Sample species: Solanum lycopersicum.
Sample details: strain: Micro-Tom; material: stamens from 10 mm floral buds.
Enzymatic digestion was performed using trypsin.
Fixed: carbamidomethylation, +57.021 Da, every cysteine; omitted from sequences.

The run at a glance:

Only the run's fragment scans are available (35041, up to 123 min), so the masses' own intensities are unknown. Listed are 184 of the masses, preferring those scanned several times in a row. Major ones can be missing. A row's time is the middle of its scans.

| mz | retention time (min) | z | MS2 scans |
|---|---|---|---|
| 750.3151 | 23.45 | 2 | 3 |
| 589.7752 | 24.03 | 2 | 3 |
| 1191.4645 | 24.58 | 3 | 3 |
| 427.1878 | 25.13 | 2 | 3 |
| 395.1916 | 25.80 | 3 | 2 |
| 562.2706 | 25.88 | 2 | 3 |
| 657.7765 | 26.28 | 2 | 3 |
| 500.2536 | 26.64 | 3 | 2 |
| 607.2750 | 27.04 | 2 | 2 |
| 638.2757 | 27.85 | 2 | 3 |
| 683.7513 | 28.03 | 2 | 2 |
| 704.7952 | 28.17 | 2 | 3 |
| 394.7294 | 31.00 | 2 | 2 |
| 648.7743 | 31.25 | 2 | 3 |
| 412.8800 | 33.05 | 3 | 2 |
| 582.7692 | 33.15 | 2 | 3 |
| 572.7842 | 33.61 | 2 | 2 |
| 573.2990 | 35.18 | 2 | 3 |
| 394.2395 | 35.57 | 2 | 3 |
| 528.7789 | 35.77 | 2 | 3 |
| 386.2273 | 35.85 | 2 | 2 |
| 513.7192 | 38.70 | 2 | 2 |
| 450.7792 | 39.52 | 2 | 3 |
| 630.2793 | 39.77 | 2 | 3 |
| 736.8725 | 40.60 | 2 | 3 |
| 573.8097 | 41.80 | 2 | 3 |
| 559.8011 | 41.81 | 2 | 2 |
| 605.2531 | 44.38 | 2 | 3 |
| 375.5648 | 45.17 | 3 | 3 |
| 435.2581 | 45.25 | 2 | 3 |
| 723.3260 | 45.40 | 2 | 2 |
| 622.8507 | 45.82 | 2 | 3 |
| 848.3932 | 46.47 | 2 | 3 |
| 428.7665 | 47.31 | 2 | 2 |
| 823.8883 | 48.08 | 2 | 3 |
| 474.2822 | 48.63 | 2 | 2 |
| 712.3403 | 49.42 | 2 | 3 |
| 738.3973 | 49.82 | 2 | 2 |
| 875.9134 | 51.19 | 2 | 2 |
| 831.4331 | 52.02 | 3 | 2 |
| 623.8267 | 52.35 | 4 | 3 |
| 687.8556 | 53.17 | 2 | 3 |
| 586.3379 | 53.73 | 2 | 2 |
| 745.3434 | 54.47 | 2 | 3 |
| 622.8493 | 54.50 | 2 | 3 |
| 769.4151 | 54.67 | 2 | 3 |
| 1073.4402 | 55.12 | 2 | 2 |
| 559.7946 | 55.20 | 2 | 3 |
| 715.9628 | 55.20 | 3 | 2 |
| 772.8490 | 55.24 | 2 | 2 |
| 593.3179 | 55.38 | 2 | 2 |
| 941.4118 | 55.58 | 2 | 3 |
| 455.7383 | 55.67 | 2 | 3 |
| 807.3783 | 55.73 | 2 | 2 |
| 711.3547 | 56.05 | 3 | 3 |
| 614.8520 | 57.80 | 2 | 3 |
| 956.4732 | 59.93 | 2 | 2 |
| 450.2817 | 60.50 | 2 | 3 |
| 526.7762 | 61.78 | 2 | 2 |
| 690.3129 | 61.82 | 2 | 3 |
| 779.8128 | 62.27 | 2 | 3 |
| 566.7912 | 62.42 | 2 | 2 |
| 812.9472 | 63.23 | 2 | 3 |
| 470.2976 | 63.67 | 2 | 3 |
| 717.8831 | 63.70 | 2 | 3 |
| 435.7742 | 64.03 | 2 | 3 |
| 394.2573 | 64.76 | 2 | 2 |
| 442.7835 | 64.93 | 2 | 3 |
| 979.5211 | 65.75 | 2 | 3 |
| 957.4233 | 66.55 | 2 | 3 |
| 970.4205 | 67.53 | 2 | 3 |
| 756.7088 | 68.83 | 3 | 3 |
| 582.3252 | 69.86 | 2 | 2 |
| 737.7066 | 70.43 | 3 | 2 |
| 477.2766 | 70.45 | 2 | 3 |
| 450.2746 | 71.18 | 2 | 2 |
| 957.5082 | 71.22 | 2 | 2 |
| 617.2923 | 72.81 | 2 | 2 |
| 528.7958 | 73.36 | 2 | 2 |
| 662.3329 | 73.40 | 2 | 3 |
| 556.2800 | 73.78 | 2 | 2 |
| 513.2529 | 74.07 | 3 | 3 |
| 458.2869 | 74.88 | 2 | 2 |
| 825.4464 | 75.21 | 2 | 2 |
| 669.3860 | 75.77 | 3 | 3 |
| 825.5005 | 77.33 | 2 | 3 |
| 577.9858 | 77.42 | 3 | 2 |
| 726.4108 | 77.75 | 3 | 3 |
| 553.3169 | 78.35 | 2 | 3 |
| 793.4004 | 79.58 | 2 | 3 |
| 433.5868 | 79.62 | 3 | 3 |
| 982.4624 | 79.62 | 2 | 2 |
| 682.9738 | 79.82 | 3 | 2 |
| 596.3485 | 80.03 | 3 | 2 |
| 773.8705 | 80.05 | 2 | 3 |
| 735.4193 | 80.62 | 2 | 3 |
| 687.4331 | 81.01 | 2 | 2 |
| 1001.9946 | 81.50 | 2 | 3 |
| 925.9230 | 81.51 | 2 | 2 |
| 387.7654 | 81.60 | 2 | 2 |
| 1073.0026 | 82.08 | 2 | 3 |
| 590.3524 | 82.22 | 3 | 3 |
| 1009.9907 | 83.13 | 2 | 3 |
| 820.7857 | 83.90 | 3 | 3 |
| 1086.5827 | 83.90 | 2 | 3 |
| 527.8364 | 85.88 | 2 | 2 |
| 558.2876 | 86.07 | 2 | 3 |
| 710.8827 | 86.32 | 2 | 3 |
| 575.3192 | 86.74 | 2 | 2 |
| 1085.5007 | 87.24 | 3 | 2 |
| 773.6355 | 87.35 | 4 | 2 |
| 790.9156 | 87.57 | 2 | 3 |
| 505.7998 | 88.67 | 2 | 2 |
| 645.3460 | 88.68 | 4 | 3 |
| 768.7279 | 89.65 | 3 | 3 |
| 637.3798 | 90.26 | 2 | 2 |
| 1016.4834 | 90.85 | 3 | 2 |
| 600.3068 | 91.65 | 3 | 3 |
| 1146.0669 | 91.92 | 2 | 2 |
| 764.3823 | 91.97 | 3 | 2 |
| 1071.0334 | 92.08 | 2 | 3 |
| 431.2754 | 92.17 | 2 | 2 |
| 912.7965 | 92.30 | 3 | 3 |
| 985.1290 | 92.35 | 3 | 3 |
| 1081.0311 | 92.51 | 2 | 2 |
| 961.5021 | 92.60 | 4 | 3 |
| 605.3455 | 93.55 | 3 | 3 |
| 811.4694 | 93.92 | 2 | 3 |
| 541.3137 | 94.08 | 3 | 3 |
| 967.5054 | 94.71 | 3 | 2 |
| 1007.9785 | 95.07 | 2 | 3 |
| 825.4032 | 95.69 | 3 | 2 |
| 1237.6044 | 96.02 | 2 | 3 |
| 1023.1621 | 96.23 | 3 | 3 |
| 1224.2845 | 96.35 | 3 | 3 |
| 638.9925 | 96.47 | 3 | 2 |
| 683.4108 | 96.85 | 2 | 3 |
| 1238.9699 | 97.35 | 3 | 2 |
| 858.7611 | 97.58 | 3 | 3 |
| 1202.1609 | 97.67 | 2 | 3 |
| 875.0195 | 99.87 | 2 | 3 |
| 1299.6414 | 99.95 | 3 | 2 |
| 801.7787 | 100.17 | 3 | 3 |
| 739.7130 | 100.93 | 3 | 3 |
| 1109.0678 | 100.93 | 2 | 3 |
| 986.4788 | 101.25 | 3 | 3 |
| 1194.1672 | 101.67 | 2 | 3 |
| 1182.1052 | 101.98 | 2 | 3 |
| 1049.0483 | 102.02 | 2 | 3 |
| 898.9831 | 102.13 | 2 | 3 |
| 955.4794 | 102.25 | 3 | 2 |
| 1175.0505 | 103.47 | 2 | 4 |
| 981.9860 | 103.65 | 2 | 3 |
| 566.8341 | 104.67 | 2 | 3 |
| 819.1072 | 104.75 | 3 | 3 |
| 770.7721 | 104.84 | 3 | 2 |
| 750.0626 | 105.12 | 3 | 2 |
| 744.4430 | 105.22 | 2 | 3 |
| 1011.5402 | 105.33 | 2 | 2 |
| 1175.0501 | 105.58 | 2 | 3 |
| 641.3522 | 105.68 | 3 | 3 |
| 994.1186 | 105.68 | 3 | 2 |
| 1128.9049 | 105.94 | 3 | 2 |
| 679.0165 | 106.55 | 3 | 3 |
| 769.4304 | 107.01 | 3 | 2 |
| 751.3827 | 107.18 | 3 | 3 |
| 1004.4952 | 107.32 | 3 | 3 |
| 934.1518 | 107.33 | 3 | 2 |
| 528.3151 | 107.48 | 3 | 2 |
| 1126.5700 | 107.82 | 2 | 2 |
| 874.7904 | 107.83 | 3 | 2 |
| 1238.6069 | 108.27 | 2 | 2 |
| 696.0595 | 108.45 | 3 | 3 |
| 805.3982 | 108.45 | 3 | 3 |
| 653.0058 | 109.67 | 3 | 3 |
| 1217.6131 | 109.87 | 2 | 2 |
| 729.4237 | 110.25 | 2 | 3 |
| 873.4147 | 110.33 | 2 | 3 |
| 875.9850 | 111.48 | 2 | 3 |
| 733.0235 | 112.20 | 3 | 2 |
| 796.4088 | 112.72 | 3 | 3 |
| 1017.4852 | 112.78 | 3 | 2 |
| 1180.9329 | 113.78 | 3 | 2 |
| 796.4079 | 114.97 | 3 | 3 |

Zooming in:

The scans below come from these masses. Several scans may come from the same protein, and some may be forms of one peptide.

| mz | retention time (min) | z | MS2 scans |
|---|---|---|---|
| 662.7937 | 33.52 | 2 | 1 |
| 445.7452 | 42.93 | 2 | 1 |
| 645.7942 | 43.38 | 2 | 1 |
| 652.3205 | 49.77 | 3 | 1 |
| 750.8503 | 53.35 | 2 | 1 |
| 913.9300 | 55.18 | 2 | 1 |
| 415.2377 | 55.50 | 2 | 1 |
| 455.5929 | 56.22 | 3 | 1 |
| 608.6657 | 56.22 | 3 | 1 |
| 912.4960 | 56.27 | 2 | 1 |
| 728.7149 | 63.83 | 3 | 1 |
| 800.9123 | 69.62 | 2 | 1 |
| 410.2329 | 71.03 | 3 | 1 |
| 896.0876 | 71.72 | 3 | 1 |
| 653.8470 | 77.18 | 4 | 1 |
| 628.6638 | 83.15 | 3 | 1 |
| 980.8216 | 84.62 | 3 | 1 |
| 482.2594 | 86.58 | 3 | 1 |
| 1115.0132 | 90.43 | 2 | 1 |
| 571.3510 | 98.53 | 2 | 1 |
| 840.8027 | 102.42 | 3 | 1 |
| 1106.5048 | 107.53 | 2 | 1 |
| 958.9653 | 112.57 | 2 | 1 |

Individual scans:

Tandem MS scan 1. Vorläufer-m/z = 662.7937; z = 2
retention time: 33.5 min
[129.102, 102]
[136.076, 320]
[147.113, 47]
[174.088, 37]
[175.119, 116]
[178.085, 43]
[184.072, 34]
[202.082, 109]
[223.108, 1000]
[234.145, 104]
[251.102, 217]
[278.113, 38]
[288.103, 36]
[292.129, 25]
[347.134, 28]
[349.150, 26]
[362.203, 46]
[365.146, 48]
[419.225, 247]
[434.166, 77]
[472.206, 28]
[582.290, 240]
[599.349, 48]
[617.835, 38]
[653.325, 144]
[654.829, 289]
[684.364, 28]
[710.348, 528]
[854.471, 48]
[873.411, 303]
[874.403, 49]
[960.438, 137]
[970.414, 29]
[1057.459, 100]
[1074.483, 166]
Peak labels: 147.113 y1 +K; 234.145 y2 +S; 362.203 y3 +Q; 419.225 y4 +G; 582.290 y5 +Y; 653.325 y6 +A; 710.348 y7 +G; 873.411 y8 +Y; 960.438 y9 +S; 1074.483 y10 +N; 251.102 b2 +SY; 365.146 b3 +N; 129.102 y1-H2O; 472.206 y9-NH3++; 1057.459 y10-NH3; 347.134 b3-H2O; 434.166 b4-H2O; 223.108 a2; 174.088 int. NS-CO; 184.072 int. NS-H2O; 202.082 int. NS; 278.113 int. YN; 292.129 int. YGA; 349.150 int. YGQ; 136.076 Imm-Y
Best candidate: SYNSYGAYGQSK, probability 99%

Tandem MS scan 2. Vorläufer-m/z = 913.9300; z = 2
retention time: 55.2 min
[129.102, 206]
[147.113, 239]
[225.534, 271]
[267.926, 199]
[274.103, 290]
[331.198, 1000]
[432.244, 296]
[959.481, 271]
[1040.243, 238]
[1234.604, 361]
Peak labels: 147.113 y1 +K; 331.198 y3 +PS; 432.244 y4 +T; 959.481 y9; 1234.604 y11 +FQ; 129.102 a2; 274.103 int. SGE
Best candidate: GVSGEYFQDNNLATPSK, probability 90%

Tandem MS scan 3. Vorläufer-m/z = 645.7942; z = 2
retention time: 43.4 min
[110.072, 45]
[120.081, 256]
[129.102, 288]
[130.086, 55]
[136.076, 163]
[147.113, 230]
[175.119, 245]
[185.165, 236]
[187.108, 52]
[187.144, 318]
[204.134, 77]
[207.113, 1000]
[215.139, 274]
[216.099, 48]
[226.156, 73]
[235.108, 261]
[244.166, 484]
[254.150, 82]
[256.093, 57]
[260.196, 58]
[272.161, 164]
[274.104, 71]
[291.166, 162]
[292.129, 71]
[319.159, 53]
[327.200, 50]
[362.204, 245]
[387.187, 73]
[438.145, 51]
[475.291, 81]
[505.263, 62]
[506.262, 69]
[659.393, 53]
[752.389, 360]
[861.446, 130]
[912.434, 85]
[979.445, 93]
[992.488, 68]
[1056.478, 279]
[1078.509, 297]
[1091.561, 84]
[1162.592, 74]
Peak labels: 147.113 y1 +K; 291.166 y3 +GS; 362.204 y4 +A; 475.291 y5 +I; 752.389 y8 +GGY; 1056.478 y11 +GSC; 235.108 b2 +SF; 292.129 b3 +G; 129.102 y1-H2O; 130.086 y1-NH3; 207.113 a2; 216.099 int. AGS; 438.145 int. CGGY; 120.081 Imm-F; 136.076 Imm-Y
Best candidate: SFGSCGGYIAGSK, probability 99%

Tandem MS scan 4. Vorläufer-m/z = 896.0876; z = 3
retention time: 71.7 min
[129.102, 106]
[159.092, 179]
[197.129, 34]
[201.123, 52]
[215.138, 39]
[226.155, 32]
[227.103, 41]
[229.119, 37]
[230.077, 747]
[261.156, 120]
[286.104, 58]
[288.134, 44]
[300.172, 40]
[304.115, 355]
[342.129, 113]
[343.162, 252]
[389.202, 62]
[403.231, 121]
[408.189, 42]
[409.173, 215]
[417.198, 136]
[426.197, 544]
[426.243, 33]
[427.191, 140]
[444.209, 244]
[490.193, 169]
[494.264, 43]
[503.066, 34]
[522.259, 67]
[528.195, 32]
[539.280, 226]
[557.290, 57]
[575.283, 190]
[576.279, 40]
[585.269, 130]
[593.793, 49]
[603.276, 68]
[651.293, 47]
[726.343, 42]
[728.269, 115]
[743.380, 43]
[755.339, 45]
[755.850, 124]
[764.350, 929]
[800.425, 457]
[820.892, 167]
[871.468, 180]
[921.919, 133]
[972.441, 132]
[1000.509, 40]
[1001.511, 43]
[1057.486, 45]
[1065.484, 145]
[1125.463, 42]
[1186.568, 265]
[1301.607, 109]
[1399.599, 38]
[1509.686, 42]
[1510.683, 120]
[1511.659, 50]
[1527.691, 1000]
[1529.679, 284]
Peak labels: 261.156 y2 +NK; 403.231 y4 +AA; 575.283 y6 +GD; 800.425 y8 +PK; 871.468 y9 +A; 1000.509 y10 +E; 1186.568 y12 +GE; 593.793 y12++; 1301.607 y13 +D; 651.293 y13++; 1527.691 y15 +PE; 764.350 y15++; 820.892 y16++ +I; 921.919 y18++ +SD; 972.441 y19++ +T; 1065.484 y20++ +W; 230.077 b2 +DN; 343.162 b3 +L; 444.209 b4 +T; 557.290 b5 +L; 743.380 b6 +W; 129.102 y1-H2O; 585.269 y12-NH3++; 1509.686 y15-H2O; 1510.683 y15-NH3; 755.339 y15-H2O++; 426.197 b4-H2O; 539.280 b5-H2O; 726.343 b6-NH3; 197.129 int. LT-H2O; 201.123 int. DI-CO; 215.138 int. LT; 226.155 int. PK; 227.103 int. PE; 229.119 int. DI; 286.104 int. TSD-H2O; 288.134 int. WT; 300.172 int. LW; 304.115 int. TSD; 342.129 int. PED; 417.198 int. TSDI; 490.193 int. WTSD; 528.195 int. PEDGE; 159.092 Imm-W; 1001.511 y10 isotope
Best candidate: DNLTLWTSDIPEDGEEAPKGDAANK, probability 99%

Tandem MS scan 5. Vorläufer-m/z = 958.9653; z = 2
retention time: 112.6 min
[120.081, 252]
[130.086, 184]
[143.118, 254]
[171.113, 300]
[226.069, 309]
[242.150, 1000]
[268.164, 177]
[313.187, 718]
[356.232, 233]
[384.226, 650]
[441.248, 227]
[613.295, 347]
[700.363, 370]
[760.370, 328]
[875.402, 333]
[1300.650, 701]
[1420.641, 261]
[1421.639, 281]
Peak labels: 441.248 y3 +FFK; 613.295 y5 +GD; 760.370 y6 +F; 875.402 y7 +D; 1420.641 y12; 171.113 b2 +GL; 242.150 b3 +A; 313.187 b4 +A; 384.226 b5 +A; 130.086 y1-NH3; 143.118 a2; 356.232 a5; 120.081 Imm-F; 1421.639 y12 isotope
Best candidate: GLAAAIEDTSIDFGDFFK, probability 99%

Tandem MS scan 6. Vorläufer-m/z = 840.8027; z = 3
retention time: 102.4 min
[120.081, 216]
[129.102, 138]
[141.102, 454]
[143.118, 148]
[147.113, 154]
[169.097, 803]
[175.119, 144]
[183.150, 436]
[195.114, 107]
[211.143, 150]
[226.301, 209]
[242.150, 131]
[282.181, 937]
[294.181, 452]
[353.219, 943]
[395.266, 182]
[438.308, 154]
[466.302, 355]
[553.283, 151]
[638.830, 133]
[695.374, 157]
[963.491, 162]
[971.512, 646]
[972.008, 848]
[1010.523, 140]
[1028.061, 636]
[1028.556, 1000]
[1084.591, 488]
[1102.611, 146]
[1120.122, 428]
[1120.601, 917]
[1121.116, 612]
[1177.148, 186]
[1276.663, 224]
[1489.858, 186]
Peak labels: 147.113 y1 +K; 294.181 y2 +F; 553.283 y4 +MQ; 1102.611 y9; 971.512 y17++; 1028.061 y18++ +L; 1084.591 y19++ +I; 1120.122 y20++ +A; 169.097 b2 +AP; 282.181 b3 +I; 353.219 b4 +A; 466.302 b5 +I; 129.102 y1-H2O; 141.102 a2; 438.308 a5; 183.150 int. PI-CO; 195.114 int. PP; 211.143 int. PI; 242.150 int. LGA; 395.266 int. PIAI; 120.081 Imm-F; 972.008 y17++ isotope; 1028.556 y18++ isotope
Best candidate: APIAILGAELDRPTPPELIMQFK, probability 90%

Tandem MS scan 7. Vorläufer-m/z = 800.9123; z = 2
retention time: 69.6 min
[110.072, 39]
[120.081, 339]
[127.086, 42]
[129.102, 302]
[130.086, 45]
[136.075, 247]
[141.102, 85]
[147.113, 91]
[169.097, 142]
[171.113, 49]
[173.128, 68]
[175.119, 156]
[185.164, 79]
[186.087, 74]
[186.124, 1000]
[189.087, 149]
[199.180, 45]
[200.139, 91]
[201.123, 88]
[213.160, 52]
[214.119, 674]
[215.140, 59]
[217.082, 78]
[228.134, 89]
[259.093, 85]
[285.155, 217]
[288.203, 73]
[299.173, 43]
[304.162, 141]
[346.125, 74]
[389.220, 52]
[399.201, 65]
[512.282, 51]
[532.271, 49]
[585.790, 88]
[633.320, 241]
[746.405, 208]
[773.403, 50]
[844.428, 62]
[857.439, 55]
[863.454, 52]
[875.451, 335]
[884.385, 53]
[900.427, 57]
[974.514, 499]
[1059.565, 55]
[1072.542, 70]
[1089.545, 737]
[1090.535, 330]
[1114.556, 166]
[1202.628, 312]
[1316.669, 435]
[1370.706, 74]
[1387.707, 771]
Peak labels: 175.119 y1 +R; 304.162 y2 +E; 532.271 y4 +VE; 633.320 y5 +T; 746.405 y6 +L; 875.451 y7 +E; 974.514 y8 +V; 1089.545 y9 +D; 1202.628 y10 +L; 1316.669 y11 +N; 1387.707 y12 +A; 214.119 b2 +NV; 285.155 b3 +A; 399.201 b4 +N; 512.282 b5 +L; 857.439 y7-H2O; 186.124 a2; 171.113 int. VA; 173.128 int. TV-CO; 186.087 int. AN; 200.139 int. NL-CO; 201.123 int. TV; 215.140 int. LT; 228.134 int. NL; 259.093 int. EE; 299.173 int. ANL
Best candidate: NVANLDVELTVEER, probability 99%

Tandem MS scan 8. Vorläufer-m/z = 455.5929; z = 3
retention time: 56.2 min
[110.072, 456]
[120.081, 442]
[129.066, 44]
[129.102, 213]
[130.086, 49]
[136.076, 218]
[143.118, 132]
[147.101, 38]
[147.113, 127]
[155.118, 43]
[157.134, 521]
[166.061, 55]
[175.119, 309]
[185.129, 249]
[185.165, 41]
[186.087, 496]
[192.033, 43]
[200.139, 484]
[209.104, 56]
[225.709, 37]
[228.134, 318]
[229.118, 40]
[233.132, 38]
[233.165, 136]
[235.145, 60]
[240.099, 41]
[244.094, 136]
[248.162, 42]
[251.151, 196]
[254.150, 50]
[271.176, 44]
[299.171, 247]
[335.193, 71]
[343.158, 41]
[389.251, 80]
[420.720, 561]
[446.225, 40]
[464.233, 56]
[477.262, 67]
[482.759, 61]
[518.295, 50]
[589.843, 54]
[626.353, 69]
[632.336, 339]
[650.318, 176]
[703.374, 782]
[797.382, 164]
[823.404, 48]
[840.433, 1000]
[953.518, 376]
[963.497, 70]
Peak labels: 175.119 y1 +R; 389.251 y3 +LT; 518.295 y4 +E; 632.336 y5 +N; 703.374 y6 +A; 840.433 y7 +H; 420.720 y7++; 953.518 y8 +L; 477.262 y8++; 185.129 b2 +LA; 299.171 b3 +N; 823.404 y7-NH3; 157.134 a2; 271.176 a3; 186.087 int. AN; 200.139 int. NI-CO; 209.104 int. HA; 228.134 int. NI; 244.094 int. NE; 251.151 int. LH; 110.072 Imm-H
Best candidate: LANILHANELTR, probability 99%

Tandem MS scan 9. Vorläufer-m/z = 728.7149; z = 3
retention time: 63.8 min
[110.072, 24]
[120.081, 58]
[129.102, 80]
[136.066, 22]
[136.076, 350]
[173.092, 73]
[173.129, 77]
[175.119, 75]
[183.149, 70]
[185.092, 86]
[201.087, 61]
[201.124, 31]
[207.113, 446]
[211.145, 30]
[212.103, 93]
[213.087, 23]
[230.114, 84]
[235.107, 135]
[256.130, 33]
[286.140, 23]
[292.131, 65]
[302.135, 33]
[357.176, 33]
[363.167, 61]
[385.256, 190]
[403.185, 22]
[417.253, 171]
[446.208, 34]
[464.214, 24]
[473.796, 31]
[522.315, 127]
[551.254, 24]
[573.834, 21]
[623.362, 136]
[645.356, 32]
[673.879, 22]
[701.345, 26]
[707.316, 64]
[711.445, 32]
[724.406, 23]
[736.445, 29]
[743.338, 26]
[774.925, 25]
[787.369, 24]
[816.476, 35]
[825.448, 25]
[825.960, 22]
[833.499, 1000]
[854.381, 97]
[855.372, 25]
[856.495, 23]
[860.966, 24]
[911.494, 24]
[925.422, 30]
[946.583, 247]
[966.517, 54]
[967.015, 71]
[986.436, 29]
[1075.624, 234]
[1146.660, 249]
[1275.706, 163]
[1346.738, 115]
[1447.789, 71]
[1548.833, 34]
Peak labels: 175.119 y1 +R; 385.256 y3 +PI; 522.315 y4 +H; 623.362 y5 +T; 736.445 y6 +I; 833.499 y7 +P; 417.253 y7++; 946.583 y8 +L; 473.796 y8++; 1075.624 y9 +E; 1146.660 y10 +A; 573.834 y10++; 1275.706 y11 +E; 1346.738 y12 +A; 673.879 y12++; 1447.789 y13 +T; 724.406 y13++; 1548.833 y14 +T; 774.925 y14++; 825.448 y15++ +T; 860.966 y16++ +A; 911.494 y17++ +T; 235.107 b2 +AY; 363.167 b3 +Q; 464.214 b4 +T; 816.476 y7-NH3; 966.517 y18-H2O++; 967.015 y18-NH3++; 446.208 b4-H2O; 207.113 a2; 173.092 int. TA; 183.149 int. LP-CO; 201.087 int. AE; 211.145 int. LP; 212.103 int. QT-H2O; 230.114 int. QT; 292.131 int. YQ; 302.135 int. TAE; 403.185 int. TTAE; 110.072 Imm-H; 136.076 Imm-Y
Best candidate: AYQTATTTAEAELPITHPIR, probability 99%

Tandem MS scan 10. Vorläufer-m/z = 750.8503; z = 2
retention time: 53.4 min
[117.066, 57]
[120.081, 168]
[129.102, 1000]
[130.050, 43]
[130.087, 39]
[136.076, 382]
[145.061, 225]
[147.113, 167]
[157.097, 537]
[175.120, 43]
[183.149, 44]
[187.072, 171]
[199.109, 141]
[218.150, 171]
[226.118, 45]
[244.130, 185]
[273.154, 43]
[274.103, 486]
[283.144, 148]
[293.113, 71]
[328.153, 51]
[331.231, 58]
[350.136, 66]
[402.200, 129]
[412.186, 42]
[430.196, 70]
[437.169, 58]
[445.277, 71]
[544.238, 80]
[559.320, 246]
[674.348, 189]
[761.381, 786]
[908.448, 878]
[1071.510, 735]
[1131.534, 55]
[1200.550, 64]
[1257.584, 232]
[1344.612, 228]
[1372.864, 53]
Peak labels: 147.113 y1 +K; 218.150 y2 +A; 331.231 y3 +L; 445.277 y4 +N; 559.320 y5 +N; 674.348 y6 +D; 761.381 y7 +S; 908.448 y8 +F; 1071.510 y9 +Y; 1200.550 y10 +E; 1257.584 y11 +G; 1344.612 y12 +S; 157.097 b2 +GV; 244.130 b3 +S; 430.196 b5 +GE; 130.087 y1-NH3; 226.118 b3-H2O; 283.144 b4-H2O; 412.186 b5-H2O; 129.102 a2; 402.200 a5; 117.066 int. SG-CO; 145.061 int. SG; 187.072 int. GE; 274.103 int. SGE; 293.113 int. EY; 350.136 int. GEY; 437.169 int. SGEY; 120.081 Imm-F; 136.076 Imm-Y
Best candidate: GVSGEYFSDNNLAK, probability 99%

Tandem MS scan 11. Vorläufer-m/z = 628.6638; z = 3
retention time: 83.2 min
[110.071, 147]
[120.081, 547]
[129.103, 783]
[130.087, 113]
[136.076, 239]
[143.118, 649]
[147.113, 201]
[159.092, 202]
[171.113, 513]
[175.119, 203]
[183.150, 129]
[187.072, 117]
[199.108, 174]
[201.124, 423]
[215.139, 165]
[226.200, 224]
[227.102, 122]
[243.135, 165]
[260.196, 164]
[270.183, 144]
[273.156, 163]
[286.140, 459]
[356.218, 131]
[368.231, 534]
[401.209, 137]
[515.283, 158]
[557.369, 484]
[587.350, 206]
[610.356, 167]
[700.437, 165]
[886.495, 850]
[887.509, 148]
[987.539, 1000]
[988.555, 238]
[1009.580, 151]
Peak labels: 147.113 y1 +K; 260.196 y2 +L; 557.369 y5 +PSL; 1009.580 y9; 171.113 b2 +VA; 286.140 b3 +D; 129.103 y1-H2O; 130.087 y1-NH3; 270.183 y5-H2O++; 143.118 a2; 110.071 Imm-H
Best candidate: VADLM[Oxidation]TEVESHVPSLLK, probability 90%

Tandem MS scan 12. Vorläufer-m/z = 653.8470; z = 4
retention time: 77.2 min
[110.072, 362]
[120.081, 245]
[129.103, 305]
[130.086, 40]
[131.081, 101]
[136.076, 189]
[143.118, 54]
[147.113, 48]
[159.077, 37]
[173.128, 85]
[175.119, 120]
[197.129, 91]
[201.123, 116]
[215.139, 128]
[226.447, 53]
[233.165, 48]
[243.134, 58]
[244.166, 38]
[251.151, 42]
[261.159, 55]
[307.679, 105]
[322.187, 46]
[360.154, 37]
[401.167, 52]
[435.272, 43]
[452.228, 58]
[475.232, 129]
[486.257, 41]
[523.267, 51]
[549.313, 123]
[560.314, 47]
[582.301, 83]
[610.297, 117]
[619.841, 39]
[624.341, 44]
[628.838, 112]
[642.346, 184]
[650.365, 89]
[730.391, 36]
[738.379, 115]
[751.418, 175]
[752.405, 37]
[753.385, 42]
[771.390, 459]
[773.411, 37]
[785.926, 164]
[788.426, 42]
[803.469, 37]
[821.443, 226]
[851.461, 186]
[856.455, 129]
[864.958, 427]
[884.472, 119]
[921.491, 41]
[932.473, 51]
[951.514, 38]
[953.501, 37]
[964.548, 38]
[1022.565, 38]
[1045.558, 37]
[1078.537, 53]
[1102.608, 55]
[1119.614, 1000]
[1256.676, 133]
Peak labels: 175.119 y1 +R; 322.187 y2 +F; 435.272 y3 +L; 549.313 y4 +N; 650.365 y5 +T; 751.418 y6 +T; 1022.565 y9 +GTI; 1119.614 y10 +P; 560.314 y10++; 1256.676 y11 +H; 628.838 y11++; 785.926 y14++ +NSL; 821.443 y15++ +A; 864.958 y16++ +S; 921.491 y17++ +I; 486.257 b4; 642.346 b6 +GV; 771.390 b7 +E; 884.472 b8 +I; 619.841 y11-H2O++; 624.341 b6-H2O; 753.385 b7-H2O; 953.501 b9-H2O; 738.379 b14-H2O++; 131.081 int. SA-CO; 159.077 int. SA; 173.128 int. IS-CO; 197.129 int. TI-H2O; 201.123 int. IS; 215.139 int. TI; 233.165 int. LF-CO; 243.134 int. EI; 251.151 int. LH; 261.159 int. LF; 360.154 int. SANS; 401.167 int. EDGV; 452.228 int. NSLH; 110.072 Imm-H; 120.081 Imm-F
Best candidate: LKEDGVEISANSLHPGTITTNLFR, probability 99%

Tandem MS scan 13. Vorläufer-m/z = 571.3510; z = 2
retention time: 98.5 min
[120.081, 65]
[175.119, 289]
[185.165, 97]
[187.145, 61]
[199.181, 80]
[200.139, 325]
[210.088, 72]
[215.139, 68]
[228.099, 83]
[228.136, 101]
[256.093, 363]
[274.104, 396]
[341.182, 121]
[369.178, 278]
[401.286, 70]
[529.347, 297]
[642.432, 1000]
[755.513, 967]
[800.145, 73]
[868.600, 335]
Peak labels: 175.119 y1 +R; 401.286 y3 +LL; 529.347 y4 +Q; 642.432 y5 +L; 755.513 y6 +I; 868.600 y7 +L; 274.104 b3 +DGT; 256.093 b3-H2O; 369.178 b4-H2O; 187.145 int. TL-CO; 215.139 int. TL
Best candidate: DGTLILQLLR, probability 99%

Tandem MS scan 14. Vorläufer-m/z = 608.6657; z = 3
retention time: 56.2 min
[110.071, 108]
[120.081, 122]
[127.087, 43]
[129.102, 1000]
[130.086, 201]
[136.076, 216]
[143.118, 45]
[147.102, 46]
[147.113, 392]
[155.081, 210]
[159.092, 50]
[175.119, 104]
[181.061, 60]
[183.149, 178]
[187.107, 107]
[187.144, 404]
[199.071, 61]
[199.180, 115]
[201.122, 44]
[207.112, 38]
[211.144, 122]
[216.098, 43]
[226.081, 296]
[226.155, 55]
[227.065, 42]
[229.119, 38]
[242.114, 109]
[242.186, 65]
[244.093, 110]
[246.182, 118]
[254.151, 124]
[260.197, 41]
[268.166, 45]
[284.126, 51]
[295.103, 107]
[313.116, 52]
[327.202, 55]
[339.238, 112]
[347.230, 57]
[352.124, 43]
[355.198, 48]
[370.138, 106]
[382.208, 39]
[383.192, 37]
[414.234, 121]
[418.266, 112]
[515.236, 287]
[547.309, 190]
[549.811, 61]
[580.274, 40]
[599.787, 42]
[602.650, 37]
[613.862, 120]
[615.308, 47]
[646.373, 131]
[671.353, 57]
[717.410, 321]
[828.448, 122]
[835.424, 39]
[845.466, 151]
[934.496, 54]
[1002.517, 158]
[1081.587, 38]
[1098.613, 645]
Peak labels: 147.113 y1 +K; 246.182 y2 +V; 347.230 y3 +T; 418.266 y4 +A; 547.309 y5 +E; 646.373 y6 +V; 717.410 y7 +A; 845.466 y8 +Q; 1098.613 y11 +PGV; 549.811 y11++; 613.862 y12++ +K; 244.093 b2 +EN; 129.102 y1-H2O; 130.086 y1-NH3; 201.122 y4-NH3++; 828.448 y8-NH3; 414.234 y8-H2O++; 1081.587 y11-NH3; 226.081 b2-H2O; 227.065 b2-NH3; 313.116 b3-H2O; 370.138 b4-H2O; 580.274 b6-H2O; 216.098 a2; 127.087 int. GP-CO; 155.081 int. GP; 183.149 int. PL-CO; 211.144 int. PL; 226.155 int. KP; 229.119 int. VE; 242.114 int. SGP; 242.186 int. LK; 254.151 int. PGV; 268.166 int. GPL; 339.238 int. PLK; 355.198 int. SGPL; 382.208 int. PGVQ
Best candidate: ENSGPLKPGVQAVEATVK, probability 99%

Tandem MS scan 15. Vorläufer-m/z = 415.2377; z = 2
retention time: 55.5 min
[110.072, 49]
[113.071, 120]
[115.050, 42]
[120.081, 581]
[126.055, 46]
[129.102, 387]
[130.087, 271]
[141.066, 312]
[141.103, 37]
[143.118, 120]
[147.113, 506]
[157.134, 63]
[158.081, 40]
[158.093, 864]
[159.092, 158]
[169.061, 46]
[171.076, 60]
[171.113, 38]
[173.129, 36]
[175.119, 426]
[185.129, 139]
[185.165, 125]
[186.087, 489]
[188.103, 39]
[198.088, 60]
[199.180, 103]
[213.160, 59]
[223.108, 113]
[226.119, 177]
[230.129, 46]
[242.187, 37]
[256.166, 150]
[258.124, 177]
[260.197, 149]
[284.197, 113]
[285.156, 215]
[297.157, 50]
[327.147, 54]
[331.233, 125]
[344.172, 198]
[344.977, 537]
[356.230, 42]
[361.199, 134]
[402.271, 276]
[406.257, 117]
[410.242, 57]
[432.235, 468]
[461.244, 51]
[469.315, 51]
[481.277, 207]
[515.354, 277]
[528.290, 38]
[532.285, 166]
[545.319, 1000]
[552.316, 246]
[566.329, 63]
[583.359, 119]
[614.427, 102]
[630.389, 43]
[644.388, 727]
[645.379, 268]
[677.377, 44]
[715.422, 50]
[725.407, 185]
Peak labels: 175.119 y1 +R; 361.199 y2 +W; 432.235 y3 +A; 545.319 y4 +L; 644.388 y5 +V; 715.422 y6 +A; 186.087 b2 +NA; 285.156 b3 +V; 344.172 y2-NH3; 528.290 y4-NH3; 169.061 b2-NH3; 158.093 a2; 284.197 int. AVL; 159.092 Imm-W
Best candidate: NAVLAWR, probability 99%
Probably mixed in: QSVLAALK (2+, m/z 415.26): 147.113 y1; 260.197 y2; 331.233 y3; 402.271 y4; 515.354 y5; 614.427 y6

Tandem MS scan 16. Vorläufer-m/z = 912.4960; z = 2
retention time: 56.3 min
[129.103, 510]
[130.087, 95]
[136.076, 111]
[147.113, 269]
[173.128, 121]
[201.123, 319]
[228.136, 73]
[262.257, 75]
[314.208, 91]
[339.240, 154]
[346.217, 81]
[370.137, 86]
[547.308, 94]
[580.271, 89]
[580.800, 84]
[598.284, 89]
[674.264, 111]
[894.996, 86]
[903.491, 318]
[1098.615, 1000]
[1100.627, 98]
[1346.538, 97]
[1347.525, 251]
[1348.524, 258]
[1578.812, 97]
Same neutral mass as scan 14, at another charge and at about the same time. Recurring here: that scan's y1, y5 and y11.
Peak labels: 147.113 y1 +K; 547.308 y5; 1098.615 y11; 598.284 b6; 1578.812 b16; 129.103 y1-H2O; 130.087 y1-NH3; 370.137 b4-H2O; 580.271 b6-H2O; 903.491 precursor-H2O++; 173.128 int. TV-CO; 201.123 int. TV; 228.136 int. VQ; 339.240 int. PLK
Best candidate: ENSGPLKPGVQAVEATVK, probability 90%

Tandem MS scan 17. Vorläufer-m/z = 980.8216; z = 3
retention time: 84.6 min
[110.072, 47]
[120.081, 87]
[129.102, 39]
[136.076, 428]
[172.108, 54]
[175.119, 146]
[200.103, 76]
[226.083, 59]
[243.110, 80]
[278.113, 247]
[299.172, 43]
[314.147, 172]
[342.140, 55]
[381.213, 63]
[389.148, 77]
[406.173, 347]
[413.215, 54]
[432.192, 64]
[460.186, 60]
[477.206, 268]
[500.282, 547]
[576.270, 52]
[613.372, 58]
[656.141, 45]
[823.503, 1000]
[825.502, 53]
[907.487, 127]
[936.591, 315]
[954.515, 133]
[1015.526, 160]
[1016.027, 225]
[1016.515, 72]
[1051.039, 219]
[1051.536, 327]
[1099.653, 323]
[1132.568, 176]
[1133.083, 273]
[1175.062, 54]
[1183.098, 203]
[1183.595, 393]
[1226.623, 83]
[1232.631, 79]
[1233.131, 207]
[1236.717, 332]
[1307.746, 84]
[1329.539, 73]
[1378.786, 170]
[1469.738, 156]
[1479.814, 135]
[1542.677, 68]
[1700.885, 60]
Peak labels: 175.119 y1 +R; 500.282 y4 +PVE; 613.372 y5 +I; 823.503 y7 +PI; 936.591 y8 +L; 1099.653 y9 +Y; 1236.717 y10 +H; 1307.746 y11 +A; 1378.786 y12 +A; 1479.814 y13 +T; 907.487 y16++ +NGY; 1015.526 y18++ +SE; 1051.039 y19++ +A; 1132.568 y20++ +Y; 1183.098 y21++ +T; 1232.631 y22++ +V; 278.113 b2 +YN; 406.173 b3 +Q; 477.206 b4 +A; 576.270 b5 +V; 389.148 b3-NH3; 460.186 b4-NH3; 172.108 int. QA-CO; 200.103 int. QA; 243.110 int. NQ; 299.172 int. QAV; 314.147 int. NQA; 413.215 int. NQAV; 110.072 Imm-H; 136.076 Imm-Y; 1016.027 y18++ isotope; 1051.536 y19++ isotope; 1183.595 y21++ isotope; 1233.131 y22++ isotope
Best candidate: YNQAVTYASENGYTAAHYLPIIPVER, probability 99%

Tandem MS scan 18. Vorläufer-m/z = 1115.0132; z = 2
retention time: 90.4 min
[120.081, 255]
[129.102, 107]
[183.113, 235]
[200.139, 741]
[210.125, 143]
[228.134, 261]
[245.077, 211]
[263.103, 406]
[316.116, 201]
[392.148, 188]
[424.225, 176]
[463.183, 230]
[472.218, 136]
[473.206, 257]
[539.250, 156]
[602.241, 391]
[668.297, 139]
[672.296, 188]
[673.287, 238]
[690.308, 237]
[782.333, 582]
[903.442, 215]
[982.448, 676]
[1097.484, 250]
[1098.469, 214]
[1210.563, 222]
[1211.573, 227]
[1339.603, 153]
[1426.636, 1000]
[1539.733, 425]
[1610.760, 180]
Peak labels: 424.225 y3 +NYK; 539.250 y4 +D; 668.297 y5 +E; 782.333 y6 +N; 982.448 y8 +SL; 1097.484 y9 +D; 1210.563 y10 +L; 1339.603 y11 +E; 1426.636 y12 +S; 1539.733 y13 +I; 1610.760 y14 +A; 228.134 b2 +QV; 690.308 b6; 129.102 y1-H2O; 210.125 b2-H2O; 472.218 b4-H2O; 473.206 b4-NH3; 602.241 b5-NH3; 672.296 b6-H2O; 673.287 b6-NH3; 200.139 a2; 245.077 int. DE; 263.103 int. FD; 316.116 int. DEA; 392.148 int. FDE; 463.183 int. FDEA; 120.081 Imm-F; 1211.573 y10 isotope
Best candidate: QVFDEAISELDSLNEDNYK, probability 99%

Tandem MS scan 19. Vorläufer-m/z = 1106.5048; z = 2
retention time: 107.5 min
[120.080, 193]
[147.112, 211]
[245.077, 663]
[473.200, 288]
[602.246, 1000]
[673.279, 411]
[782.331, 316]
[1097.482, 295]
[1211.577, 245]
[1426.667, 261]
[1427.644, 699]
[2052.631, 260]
Compared with scan 18, this peptide measures about 17.02 Da lighter. The peaks in common include that scan's y6 and y9. Moved by the same mass: that scan's b6 to 673.279.
Peak labels: 147.112 y1 +K; 782.331 y6; 1097.482 y9 +DSL; 473.200 b4; 602.246 b5 +E; 673.279 b6 +A; 245.077 int. DE; 120.080 Imm-F
Best candidate: [Gln->pyro-Glu]-QVFDEAISELDSLNEDNYK, probability 90%

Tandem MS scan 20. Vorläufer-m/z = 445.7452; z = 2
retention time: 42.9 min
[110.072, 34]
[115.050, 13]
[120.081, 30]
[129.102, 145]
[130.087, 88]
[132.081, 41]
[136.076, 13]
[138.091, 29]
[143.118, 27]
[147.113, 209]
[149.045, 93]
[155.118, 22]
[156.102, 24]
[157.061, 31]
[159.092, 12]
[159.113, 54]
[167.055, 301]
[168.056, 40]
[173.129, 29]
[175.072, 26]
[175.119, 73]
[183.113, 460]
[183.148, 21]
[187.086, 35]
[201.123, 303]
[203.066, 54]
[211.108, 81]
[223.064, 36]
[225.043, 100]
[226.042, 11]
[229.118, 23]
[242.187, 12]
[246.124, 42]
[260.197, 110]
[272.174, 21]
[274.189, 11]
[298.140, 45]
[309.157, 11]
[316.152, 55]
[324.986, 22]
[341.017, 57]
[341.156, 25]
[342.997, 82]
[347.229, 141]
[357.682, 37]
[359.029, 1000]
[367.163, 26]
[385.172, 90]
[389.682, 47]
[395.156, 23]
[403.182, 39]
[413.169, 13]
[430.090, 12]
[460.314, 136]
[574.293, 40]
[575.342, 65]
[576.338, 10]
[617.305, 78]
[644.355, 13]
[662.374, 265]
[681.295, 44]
Peak labels: 147.113 y1 +K; 260.197 y2 +L; 347.229 y3 +S; 460.314 y4 +L; 575.342 y5 +D; 662.374 y6 +S; 229.118 b2 +EV; 316.152 b3 +S; 129.102 y1-H2O; 130.087 y1-NH3; 242.187 y2-H2O; 211.108 b2-H2O; 298.140 b3-H2O; 413.169 b4-H2O; 201.123 a2; 403.182 int. SDLS
Best candidate: EVSDLSLK, probability 99%

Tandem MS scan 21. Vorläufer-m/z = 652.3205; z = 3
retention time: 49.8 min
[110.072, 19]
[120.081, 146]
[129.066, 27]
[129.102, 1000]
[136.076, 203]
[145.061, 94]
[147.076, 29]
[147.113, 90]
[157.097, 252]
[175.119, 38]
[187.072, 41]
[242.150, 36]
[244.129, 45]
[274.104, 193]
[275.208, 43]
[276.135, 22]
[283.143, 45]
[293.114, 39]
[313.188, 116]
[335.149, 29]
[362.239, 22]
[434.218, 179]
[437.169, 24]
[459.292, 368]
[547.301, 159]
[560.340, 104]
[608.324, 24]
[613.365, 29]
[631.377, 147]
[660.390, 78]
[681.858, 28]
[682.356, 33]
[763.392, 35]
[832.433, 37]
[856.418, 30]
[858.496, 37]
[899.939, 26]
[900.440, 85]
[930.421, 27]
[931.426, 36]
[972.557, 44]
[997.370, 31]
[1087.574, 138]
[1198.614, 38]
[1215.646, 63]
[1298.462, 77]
Relative to scan 2, the neutral mass is about 128.09 Da heavier. Shared peaks include scan 2's y1. Moved by the same mass: scan 2's y3 to 459.292 (y4 here), y4 to 560.340 (y5 here), y9 to 1087.574 (y10 here).
Peak labels: 147.113 y1 +K; 275.208 y2 +K; 362.239 y3 +S; 459.292 y4 +P; 560.340 y5 +T; 631.377 y6 +A; 858.496 y8 +NL; 972.557 y9 +N; 1087.574 y10 +D; 1215.646 y11 +Q; 608.324 y11++; 681.858 y12++ +F; 763.392 y13++ +Y; 856.418 y15++ +GE; 899.939 y16++ +S; 157.097 b2 +GV; 244.129 b3 +S; 613.365 y6-H2O; 1198.614 y11-NH3; 283.143 b4-H2O; 129.102 a2; 145.061 int. SG; 187.072 int. GE; 274.104 int. SGE; 276.135 int. FQ; 293.114 int. EY; 313.188 int. PSK; 437.169 int. SGEY; 120.081 Imm-F; 136.076 Imm-Y; 682.356 y12++ isotope
Best candidate: GVSGEYFQDNNLATPSKK, probability 99%

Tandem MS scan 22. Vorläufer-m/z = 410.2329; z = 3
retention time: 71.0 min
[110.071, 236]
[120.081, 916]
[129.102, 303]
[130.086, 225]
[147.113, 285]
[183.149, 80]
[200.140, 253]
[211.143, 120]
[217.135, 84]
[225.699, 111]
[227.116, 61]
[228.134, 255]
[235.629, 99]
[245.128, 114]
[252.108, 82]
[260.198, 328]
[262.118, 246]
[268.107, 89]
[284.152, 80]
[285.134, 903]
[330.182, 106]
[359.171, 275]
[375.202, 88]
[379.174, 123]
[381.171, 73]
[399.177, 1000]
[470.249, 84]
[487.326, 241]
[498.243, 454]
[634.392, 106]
Peak labels: 147.113 y1 +K; 260.198 y2 +L; 487.326 y4 +NL; 634.392 y5 +F; 285.134 b2 +FH; 399.177 b3 +N; 498.243 b4 +V; 129.102 y1-H2O; 130.086 y1-NH3; 381.171 b3-H2O; 470.249 a4; 200.140 int. NL-CO; 217.135 int. PF-CO; 228.134 int. NL; 245.128 int. PF; 252.108 int. HN; 262.118 int. FN; 359.171 int. PFN; 375.202 int. FNL; 110.071 Imm-H; 120.081 Imm-F
Best candidate: FHNVPFNLLK, probability 99%

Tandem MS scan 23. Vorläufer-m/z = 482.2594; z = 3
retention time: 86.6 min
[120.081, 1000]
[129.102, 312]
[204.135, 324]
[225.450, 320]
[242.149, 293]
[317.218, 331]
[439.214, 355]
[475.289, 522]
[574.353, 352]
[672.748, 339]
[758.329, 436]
Peak labels: 204.135 y2 +GK; 317.218 y3 +L; 475.289 y5 +GT; 574.353 y6 +V; 439.214 b4; 758.329 b7 +FDG; 129.102 y1-H2O; 120.081 Imm-F
Best candidate: HMGIFDGLVGTLGK, probability 90%

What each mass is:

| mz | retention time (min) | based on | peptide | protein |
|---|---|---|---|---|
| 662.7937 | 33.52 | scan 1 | SYNSYGAYGQSK | Short-chain dehydrogenase TIC 32, chloroplastic (A0A3Q7FH53) |
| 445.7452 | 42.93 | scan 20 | EVSDLSLK | TFT8 |
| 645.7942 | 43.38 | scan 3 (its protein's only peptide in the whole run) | SFGSCGGYIAGSK | serine C-palmitoyltransferase (A0A3Q7GYN5) (rests on one peptide) |
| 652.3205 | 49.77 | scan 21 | GVSGEYFQDNNLATPSKK | Short-chain dehydrogenase TIC 32, chloroplastic (A0A3Q7FH53) |
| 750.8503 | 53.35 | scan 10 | GVSGEYFSDNNLAK | Short-chain dehydrogenase TIC 32, chloroplastic (A0A3Q7FH53) |
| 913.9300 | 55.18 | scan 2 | GVSGEYFQDNNLATPSK | Short-chain dehydrogenase TIC 32, chloroplastic (A0A3Q7FH53) |
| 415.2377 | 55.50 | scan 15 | NAVLAWR | Stress-related protein (A0A3Q7I6U3) |
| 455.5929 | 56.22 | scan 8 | LANILHANELTR | Short-chain dehydrogenase TIC 32, chloroplastic (A0A3Q7FH53) |
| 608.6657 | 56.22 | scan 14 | ENSGPLKPGVQAVEATVK | Stress-related protein (A0A3Q7I6U3) |
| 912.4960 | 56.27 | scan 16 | ENSGPLKPGVQAVEATVK | Stress-related protein (A0A3Q7I6U3) |
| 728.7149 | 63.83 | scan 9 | AYQTATTTAEAELPITHPIR | TFT8 |
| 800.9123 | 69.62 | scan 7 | NVANLDVELTVEER | TFT8 |
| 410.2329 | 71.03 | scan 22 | FHNVPFNLLK | Stress-related protein (A0A3Q7I6U3) |
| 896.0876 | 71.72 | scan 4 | DNLTLWTSDIPEDGEEAPKGDAANK | TFT8 |
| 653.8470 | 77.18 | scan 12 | LKEDGVEISANSLHPGTITTNLFR | Short-chain dehydrogenase TIC 32, chloroplastic (A0A3Q7FH53) |
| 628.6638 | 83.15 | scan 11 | VADLM[Oxidation]TEVESHVPSLLK | Stress-related protein (A0A3Q7I6U3) |
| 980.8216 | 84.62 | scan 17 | YNQAVTYASENGYTAAHYLPIIPVER | Stress-related protein (A0A3Q7I6U3) |
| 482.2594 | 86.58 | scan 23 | HMGIFDGLVGTLGK | Short-chain dehydrogenase TIC 32, chloroplastic (A0A3Q7FH53) |
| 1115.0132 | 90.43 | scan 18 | QVFDEAISELDSLNEDNYK | TFT8 |
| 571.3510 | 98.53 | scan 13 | DGTLILQLLR | TFT8 |
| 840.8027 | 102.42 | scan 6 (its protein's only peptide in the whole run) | APIAILGAELDRPTPPELIMQFK | Dienelactone hydrolase domain-containing protein (A0A3Q7I516) (rests on one peptide) |
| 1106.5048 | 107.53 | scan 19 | [Gln->pyro-Glu]-QVFDEAISELDSLNEDNYK | TFT8 |
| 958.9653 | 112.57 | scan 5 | GLAAAIEDTSIDFGDFFK | CpSecY (A0A3Q7H6X3) |

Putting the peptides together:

- Scans 1, 2, 8, 10, 12, 21 and 23: 7 peptides of Short-chain dehydrogenase TIC 32, chloroplastic (A0A3Q7FH53). These scans cover residues 191-214, 216-253, 277-290 and 712-729 of its 1049 residues.
- Scans 4, 7, 9, 13, 18, 19 and 20: 6 peptides of 14-3-3 protein 8 (TFT8, P93213). These scans cover residues 32-45, 146-173 and 200-253 of its 261 residues.
- Scans 11, 14, 15, 16, 17 and 22: 5 peptides of Stress-related protein (LOC101250630, A0A3Q7I6U3). These scans cover residues 82-99, 109-118, 124-140, 202-208 and 234-259 of its 287 residues.